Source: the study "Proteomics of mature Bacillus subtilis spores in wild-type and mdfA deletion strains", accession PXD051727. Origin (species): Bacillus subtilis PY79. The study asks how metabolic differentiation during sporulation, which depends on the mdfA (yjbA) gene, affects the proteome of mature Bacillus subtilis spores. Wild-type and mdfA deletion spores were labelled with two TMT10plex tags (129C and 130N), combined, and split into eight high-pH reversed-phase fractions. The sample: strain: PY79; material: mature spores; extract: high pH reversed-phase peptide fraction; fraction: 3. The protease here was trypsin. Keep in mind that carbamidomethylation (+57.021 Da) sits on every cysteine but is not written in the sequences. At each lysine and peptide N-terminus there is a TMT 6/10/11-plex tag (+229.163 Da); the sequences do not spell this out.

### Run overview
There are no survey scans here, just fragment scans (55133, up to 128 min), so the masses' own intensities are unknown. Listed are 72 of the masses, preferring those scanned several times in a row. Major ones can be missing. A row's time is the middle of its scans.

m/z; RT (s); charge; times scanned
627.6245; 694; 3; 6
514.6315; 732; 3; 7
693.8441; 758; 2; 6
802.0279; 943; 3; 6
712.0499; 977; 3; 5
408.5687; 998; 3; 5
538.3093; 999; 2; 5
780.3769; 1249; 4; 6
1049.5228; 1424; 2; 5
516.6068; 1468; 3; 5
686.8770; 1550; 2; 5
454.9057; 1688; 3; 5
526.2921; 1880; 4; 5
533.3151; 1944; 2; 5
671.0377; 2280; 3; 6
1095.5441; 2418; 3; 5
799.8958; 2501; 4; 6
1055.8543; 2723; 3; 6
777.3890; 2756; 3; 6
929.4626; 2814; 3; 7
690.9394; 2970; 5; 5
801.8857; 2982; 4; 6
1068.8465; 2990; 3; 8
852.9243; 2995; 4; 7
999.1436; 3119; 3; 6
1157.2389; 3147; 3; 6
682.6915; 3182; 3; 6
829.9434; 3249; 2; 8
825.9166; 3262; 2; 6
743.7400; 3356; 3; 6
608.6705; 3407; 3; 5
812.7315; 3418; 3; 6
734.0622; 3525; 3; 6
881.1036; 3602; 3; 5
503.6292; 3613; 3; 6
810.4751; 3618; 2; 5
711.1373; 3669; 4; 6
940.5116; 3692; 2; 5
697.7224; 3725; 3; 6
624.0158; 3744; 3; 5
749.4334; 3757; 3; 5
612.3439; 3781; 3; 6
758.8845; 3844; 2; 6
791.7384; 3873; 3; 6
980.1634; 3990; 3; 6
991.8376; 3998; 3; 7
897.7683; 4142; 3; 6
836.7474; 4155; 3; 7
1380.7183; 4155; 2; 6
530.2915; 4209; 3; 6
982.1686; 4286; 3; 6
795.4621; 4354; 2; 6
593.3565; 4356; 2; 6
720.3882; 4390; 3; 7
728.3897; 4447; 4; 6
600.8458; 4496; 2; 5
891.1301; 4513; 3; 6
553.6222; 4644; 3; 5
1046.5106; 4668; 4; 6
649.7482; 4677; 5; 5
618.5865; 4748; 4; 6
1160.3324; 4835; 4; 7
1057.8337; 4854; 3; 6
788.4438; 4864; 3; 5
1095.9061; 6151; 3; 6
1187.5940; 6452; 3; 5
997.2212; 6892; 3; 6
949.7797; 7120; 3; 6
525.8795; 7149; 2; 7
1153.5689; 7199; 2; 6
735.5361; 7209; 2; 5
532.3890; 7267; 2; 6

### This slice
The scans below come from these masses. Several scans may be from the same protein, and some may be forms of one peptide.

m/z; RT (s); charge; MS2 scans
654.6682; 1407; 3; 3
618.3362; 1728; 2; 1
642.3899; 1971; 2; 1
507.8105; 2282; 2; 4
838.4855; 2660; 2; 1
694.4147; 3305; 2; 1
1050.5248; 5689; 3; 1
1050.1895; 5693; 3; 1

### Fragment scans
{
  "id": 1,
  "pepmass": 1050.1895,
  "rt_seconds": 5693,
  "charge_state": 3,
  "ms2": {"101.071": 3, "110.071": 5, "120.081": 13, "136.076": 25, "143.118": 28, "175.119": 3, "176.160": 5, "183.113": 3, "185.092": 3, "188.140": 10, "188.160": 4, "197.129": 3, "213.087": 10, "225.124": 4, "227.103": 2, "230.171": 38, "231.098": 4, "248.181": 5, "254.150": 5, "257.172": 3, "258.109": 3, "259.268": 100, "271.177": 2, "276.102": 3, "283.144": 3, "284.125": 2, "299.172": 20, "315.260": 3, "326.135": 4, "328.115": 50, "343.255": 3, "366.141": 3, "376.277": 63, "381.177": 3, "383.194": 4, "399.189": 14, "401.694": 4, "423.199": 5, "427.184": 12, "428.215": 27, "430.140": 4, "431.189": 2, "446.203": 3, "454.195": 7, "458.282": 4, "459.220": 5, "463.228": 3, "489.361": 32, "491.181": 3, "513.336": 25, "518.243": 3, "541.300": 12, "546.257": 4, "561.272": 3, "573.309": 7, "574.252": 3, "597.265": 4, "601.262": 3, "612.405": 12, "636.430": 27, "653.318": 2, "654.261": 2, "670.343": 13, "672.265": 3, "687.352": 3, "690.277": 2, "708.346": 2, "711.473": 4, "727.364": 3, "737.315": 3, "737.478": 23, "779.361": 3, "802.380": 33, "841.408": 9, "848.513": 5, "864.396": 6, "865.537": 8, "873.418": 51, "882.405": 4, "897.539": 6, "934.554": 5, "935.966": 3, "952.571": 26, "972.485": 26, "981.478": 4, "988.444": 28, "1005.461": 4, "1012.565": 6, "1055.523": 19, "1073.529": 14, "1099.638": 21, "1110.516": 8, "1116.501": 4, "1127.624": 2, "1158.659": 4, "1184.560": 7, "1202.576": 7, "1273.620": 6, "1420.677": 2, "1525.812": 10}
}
Suggested sequence: IDDNDAVTEAFGYYFNADGEVVHK via the M+1 peak
Certainty: 0.98
Also possible: -
Source protein: Central glycolytic genes regulator (cggR, O32253)
Interpreted peaks: 376.277: y1, 873.418: b6, 230.171: whole tag, 802.380: b5, 972.485: b7, 136.076: Imm-Y, 513.336: y2, 1055.523: b8-18, 1073.529: b8, 120.081: Imm-F, 612.405: y3, 1202.576: b9, 573.309: b3, 1184.560: b9-18, 1273.620: b10, 897.539: y6, 1012.565: y7, 110.071: Imm-H, 458.282: b2, 711.473: y4, 315.260: a1, 257.172: y2^2, 343.255: b1, 687.352: b4, 1420.677: b11

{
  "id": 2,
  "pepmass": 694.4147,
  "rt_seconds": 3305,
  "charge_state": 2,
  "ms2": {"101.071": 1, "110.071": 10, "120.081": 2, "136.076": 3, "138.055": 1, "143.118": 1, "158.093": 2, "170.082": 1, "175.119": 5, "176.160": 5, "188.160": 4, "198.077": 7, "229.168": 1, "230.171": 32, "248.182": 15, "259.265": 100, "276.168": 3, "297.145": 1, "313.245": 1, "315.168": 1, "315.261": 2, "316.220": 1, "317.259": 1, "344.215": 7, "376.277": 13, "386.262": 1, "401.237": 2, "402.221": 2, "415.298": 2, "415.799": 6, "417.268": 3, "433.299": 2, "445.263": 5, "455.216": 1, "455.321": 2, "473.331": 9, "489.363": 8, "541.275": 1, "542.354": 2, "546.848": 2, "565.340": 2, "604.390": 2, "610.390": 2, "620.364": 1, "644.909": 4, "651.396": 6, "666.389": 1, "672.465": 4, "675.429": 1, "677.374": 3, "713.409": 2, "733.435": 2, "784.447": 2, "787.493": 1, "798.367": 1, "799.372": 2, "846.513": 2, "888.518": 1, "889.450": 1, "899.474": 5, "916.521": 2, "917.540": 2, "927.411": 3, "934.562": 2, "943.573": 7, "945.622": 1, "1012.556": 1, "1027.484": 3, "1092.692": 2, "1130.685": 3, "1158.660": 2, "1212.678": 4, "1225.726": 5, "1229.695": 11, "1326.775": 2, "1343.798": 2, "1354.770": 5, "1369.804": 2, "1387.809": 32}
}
Suggested sequence: NTPLEDLK
Certainty: 0.90
Also possible: -
Source protein: Central glycolytic genes regulator (cggR, O32253)
Interpreted peaks: 230.171: whole tag, 376.277: y1, 489.363: y2, 943.573: y6, 344.215: b1, 899.474: b6, 445.263: b2, 417.268: a2, 604.390: y3, 733.435: y4, 784.447: b5, 846.513: y5, 1012.556: b7, 316.220: a1

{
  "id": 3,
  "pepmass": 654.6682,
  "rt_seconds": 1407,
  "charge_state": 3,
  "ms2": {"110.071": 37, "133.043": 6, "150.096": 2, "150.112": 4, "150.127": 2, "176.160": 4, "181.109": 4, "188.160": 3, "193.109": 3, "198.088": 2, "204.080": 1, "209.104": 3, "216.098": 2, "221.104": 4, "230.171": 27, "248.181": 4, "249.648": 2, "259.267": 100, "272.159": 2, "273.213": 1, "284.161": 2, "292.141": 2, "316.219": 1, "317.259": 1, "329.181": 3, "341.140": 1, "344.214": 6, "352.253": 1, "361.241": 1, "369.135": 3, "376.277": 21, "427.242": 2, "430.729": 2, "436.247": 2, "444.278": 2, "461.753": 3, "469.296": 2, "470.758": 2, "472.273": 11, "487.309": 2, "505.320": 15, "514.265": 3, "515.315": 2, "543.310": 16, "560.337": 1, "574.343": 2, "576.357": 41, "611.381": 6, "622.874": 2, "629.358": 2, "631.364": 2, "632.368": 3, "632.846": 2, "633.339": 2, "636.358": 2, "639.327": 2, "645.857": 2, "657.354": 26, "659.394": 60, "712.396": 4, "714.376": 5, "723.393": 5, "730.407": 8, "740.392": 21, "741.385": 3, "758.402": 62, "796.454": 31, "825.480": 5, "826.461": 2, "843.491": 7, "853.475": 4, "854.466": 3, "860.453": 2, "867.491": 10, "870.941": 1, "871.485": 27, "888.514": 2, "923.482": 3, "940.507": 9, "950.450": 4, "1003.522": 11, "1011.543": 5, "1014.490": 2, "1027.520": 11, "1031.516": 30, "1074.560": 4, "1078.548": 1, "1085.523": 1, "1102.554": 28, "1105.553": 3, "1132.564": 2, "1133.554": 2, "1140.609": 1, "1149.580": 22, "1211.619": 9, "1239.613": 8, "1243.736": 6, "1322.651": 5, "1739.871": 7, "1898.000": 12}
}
Suggested sequence: NQANTICAHM(ox)AEK
Certainty: 0.99
Also possible: -
Source protein: Central glycolytic genes regulator (cggR, O32253)
Interpreted peaks: 758.402: b5, 659.394: y4-64, 576.357: y3, 110.071: Imm-H, 796.454: y5-64, 1031.516: b7, 1102.554: b8, 230.171: whole tag, 871.485: b6, 657.354: b4, 376.277: y1, 740.392: b5-18, 543.310: b3, 505.320: y2, 472.273: b2, 1027.520: y7-64, 1003.522: a7, 867.491: y6-64, 1211.619: a9, 730.407: a5, 1239.613: b9, 843.491: a6, 344.214: b1, 133.043: Imm-C(cam), 1322.651: b10-64, 723.393: y4, 1074.560: a8, 853.475: b6-18, 181.109: internal AH-28, 854.466: b6-17, 369.135: internal CAH, 209.104: internal AH, 329.181: internal NTI, 1014.490: b7-17, 444.278: a2, 515.315: a3, 430.729: y5^2, 633.339: parent-64^3, 629.358: a4, 860.453: y5, 198.088: internal NT-18, 487.309: y2-18, 216.098: internal NT, 1085.523: b8-17, 316.219: a1, 1140.609: y8-64

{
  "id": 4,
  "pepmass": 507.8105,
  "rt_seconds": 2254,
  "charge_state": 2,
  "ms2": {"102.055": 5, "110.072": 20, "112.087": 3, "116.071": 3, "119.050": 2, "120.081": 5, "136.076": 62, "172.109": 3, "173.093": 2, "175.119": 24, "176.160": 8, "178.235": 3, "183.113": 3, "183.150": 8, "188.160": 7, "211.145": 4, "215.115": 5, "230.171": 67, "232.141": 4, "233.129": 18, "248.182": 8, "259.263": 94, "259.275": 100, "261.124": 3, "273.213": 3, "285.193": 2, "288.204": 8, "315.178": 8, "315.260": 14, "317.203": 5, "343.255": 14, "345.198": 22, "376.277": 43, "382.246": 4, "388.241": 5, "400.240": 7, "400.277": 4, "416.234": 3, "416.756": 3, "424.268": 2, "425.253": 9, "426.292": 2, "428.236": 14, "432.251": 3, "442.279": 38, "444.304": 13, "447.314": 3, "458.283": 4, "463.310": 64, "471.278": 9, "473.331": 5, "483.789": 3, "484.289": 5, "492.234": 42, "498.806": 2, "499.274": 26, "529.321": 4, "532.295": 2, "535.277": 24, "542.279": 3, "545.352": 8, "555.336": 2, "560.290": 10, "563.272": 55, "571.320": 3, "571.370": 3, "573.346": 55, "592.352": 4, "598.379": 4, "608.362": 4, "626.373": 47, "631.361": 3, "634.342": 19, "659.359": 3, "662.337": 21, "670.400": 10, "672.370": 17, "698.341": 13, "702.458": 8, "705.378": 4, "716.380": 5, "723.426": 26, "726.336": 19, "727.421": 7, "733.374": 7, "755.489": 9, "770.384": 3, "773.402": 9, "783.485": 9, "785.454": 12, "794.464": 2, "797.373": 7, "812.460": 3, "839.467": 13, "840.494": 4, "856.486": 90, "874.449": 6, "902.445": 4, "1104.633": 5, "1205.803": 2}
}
Suggested sequence: LTEPIGR
Certainty: 0.99
Also possible: -
Source protein: Central glycolytic genes regulator (cggR, O32253)
Interpreted peaks: 230.171: whole tag, 573.346: b3, 442.279: y4, 175.119: y1, 672.370: y6, 315.260: a1, 343.255: b1, 444.304: b2, 670.400: b4, 425.253: y4-17, 755.489: a5, 783.485: b5, 545.352: a3, 215.115: y2-17, 102.055: Imm-E, 232.141: y2, 112.087: Imm-R-17, 571.320: y5, 424.268: y4-18, 426.292: b2-18, 498.806: parent-18^2, 555.336: b3-18
Probable co-eluting peptide: DM(ox)AYAPYSK (3+, m/z 507.27): 376.277: y1, 463.310: y2, 492.234: b2, 563.272: b3, 626.373: y3, 723.426: y4, 726.336: b4, 794.464: y5, 797.373: b5

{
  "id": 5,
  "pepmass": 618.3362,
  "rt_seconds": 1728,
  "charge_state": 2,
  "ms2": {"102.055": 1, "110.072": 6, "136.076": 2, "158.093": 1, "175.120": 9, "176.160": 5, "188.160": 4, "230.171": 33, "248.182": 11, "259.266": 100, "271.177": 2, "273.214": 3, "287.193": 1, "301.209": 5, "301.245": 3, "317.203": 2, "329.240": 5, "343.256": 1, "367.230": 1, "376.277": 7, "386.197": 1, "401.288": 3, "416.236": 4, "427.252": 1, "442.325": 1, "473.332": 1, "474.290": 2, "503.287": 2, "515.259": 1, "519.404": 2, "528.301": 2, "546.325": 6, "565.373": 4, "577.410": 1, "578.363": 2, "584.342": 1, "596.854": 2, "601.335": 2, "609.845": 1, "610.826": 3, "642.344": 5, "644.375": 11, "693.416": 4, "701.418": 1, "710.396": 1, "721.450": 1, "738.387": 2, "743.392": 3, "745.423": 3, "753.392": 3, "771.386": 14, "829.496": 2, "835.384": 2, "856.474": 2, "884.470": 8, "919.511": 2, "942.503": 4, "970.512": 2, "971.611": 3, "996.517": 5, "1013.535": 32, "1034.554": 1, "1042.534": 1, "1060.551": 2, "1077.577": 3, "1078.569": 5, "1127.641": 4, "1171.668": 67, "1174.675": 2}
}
Suggested sequence: GGM(ox)TNELIR
Certainty: 0.90
Also possible: -
Source protein: Putative adenine deaminase YerA (yerA, O34909)
Interpreted peaks: 230.171: whole tag, 771.386: b6-64, 644.375: y5, 175.120: y1, 884.470: b7-64, 642.344: b5-64, 745.423: y6, 401.288: y3, 835.384: b6, 528.301: b4-64, 271.177: y2-17, 158.093: y1-17, 287.193: b1, 427.252: b3-64, 102.055: Imm-E

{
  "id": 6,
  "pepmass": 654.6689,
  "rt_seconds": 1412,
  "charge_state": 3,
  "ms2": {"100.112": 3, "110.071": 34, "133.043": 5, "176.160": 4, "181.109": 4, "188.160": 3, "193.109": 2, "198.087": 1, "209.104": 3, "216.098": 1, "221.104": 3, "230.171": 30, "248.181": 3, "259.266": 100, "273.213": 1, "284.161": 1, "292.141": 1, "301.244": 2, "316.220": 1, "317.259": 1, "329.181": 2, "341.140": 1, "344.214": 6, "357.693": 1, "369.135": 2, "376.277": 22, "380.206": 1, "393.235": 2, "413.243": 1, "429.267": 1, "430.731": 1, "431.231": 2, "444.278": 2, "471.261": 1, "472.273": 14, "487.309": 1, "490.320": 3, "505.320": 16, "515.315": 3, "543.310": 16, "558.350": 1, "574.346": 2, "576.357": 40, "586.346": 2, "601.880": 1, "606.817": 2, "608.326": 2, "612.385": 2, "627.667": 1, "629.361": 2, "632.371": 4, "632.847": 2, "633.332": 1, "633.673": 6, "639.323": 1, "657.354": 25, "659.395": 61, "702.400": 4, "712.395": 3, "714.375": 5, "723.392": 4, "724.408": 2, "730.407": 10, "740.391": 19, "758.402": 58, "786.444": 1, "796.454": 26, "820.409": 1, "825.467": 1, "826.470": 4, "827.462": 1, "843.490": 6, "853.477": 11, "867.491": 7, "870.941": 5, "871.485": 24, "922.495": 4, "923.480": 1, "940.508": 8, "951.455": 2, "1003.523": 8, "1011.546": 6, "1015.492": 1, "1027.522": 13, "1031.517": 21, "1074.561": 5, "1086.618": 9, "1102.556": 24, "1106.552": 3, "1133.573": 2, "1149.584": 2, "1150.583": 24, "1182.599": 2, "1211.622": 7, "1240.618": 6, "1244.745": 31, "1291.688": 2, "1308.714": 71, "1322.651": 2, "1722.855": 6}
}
The same precursor as scan 3 and at about the same time. The peaks in common include that scan's b6, b7, b8, y1, y2, y3, y4 and y5^2.
Suggested sequence: NQANTICAHM(ox)AEK
Certainty: 0.99
Also possible: -
Source protein: Central glycolytic genes regulator (cggR, O32253)
Interpreted peaks: 659.395: y4-64, 758.402: b5, 576.357: y3, 110.071: Imm-H, 230.171: whole tag, 796.454: y5-64, 657.354: b4, 871.485: b6, 1102.556: b8, 376.277: y1, 1031.517: b7, 740.391: b5-18, 505.320: y2, 543.310: b3, 472.273: b2, 1027.522: y7-64, 853.477: b6-18, 730.407: a5, 1003.523: a7, 867.491: y6-64, 843.490: a6, 344.214: b1, 133.043: Imm-C(cam), 1074.561: a8, 723.392: y4, 515.315: a3, 1322.651: b10-64, 369.135: internal CAH, 444.278: a2, 629.361: a4, 329.181: internal NTI, 430.731: y5^2, 558.350: y3-18, 316.220: a1, 487.309: y2-18

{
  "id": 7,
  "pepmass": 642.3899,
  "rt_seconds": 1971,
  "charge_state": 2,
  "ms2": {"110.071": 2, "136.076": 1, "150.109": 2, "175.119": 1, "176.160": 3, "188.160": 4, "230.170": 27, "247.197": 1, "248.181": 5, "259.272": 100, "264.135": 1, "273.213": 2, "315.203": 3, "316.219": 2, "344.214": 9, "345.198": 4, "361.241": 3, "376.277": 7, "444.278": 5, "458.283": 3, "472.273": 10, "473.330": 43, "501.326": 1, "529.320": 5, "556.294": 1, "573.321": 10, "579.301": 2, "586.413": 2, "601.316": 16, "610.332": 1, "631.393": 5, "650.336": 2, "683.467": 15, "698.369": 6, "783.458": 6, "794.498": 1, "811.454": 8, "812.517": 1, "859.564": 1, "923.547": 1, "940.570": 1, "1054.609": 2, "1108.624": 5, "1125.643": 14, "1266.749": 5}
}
Suggested sequence: NQEPLPK
Certainty: 0.99
Also possible: -
Source protein: Uncharacterized protein YdjO (ydjO, O34759)
Interpreted peaks: 473.330: y2, 230.170: whole tag, 601.316: b3, 683.467: y4, 472.273: b2, 573.321: a3, 344.214: b1, 811.454: b5, 376.277: y1, 698.369: b4, 783.458: a5, 444.278: a2, 316.219: a1, 586.413: y3, 794.498: y5-18, 940.570: y6, 812.517: y5, 923.547: y6-17

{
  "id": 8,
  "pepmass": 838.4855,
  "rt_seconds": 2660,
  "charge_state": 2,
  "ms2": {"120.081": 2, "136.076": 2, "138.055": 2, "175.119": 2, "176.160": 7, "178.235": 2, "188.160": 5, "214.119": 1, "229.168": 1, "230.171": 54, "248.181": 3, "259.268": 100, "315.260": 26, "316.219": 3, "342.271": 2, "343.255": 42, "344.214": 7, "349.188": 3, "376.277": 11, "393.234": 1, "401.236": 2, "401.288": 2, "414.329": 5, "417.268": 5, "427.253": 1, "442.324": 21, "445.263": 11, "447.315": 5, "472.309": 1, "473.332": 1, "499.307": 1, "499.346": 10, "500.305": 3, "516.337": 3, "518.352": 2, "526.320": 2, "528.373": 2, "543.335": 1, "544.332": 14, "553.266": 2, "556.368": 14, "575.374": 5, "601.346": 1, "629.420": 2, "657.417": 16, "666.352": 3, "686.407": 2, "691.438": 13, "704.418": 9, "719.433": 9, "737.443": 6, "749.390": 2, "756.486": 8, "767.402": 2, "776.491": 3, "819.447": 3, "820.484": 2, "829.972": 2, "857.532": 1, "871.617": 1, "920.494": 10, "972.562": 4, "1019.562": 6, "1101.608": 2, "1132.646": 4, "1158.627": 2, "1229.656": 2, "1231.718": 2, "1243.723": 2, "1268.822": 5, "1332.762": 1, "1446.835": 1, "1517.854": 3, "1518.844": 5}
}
Suggested sequence: NTVLVTDEGAAK
Certainty: 0.99
Also possible: -
Source protein: Central glycolytic genes regulator (cggR, O32253)
Interpreted peaks: 230.171: whole tag, 657.417: b4, 544.332: b3, 445.263: b2, 376.277: y1, 920.494: y7, 704.418: y5, 756.486: b5, 344.214: b1, 1019.562: y8, 447.315: y2, 575.374: y4, 417.268: a2, 1132.646: y9, 972.562: b7, 819.447: y6, 516.337: a3, 316.219: a1, 518.352: y3, 829.972: parent-17^2, 1101.608: b8, 686.407: y5-18, 526.320: b3-18, 1229.656: b10, 1231.718: y10, 1158.627: b9, 629.420: a4, 857.532: b6, 427.253: b2-18, 1332.762: y11

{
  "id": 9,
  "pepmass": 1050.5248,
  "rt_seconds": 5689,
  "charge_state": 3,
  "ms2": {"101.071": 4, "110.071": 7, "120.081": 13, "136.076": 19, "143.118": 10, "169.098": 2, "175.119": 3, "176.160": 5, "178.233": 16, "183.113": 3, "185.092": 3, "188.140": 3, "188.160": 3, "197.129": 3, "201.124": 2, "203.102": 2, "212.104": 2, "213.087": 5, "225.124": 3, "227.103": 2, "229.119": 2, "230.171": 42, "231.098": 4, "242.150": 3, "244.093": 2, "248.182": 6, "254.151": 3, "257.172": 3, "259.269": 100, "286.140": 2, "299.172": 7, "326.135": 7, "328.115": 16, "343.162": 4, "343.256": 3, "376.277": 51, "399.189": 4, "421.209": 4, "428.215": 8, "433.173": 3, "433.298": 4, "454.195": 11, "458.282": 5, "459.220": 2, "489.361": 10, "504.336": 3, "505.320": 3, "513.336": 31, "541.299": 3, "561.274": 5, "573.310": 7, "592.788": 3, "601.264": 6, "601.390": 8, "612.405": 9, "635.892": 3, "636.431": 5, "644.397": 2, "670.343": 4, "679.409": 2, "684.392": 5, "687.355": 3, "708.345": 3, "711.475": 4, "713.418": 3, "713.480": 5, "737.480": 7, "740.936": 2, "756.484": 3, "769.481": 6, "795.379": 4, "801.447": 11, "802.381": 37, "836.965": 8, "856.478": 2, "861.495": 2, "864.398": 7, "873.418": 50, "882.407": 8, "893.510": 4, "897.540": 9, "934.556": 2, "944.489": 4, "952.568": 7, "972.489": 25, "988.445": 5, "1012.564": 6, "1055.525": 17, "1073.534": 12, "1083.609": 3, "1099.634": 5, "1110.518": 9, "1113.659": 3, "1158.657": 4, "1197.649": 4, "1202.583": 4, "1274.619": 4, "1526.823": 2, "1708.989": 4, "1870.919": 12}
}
Suggested sequence: IDDNDAVTEAFGYYFNADGEVVHK via the M+2 peak
Certainty: 0.99
Also possible: -
Source protein: Central glycolytic genes regulator (cggR, O32253)
Interpreted peaks: 376.277: y1, 873.418: b6, 230.171: whole tag, 802.381: b5, 513.336: y2, 972.489: b7, 136.076: Imm-Y, 1055.525: b8-18, 120.081: Imm-F, 1073.534: b8, 612.405: y3, 897.540: y6, 573.310: b3, 110.071: Imm-H, 1012.564: y7, 458.282: b2, 1202.583: b9, 944.489: a7, 711.475: y4, 1197.649: y9, 1083.609: y8, 343.256: b1, 257.172: y2^2, 687.355: b4, 244.093: internal ADG, 286.140: internal DAV

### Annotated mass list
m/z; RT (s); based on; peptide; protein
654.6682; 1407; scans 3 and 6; NQANTICAHM(ox)AEK; cggR
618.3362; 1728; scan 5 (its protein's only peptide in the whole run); GGM(ox)TNELIR; yerA (rests on one peptide)
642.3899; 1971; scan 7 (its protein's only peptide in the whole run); NQEPLPK; ydjO (rests on one peptide)
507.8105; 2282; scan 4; LTEPIGR; cggR
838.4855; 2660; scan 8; NTVLVTDEGAAK; cggR
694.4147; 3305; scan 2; NTPLEDLK; cggR
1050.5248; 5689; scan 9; IDDNDAVTEAFGYYFNADGEVVHK via the M+2 peak; cggR
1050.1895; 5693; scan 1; IDDNDAVTEAFGYYFNADGEVVHK via the M+1 peak; cggR

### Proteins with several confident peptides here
- Scans 1, 2, 3, 4, 6, 8 and 9: 5 peptides of Central glycolytic genes regulator (cggR, O32253). These scans cover residues 31-37, 184-196, 252-259, 261-284 and 323-334 of its 340 residues.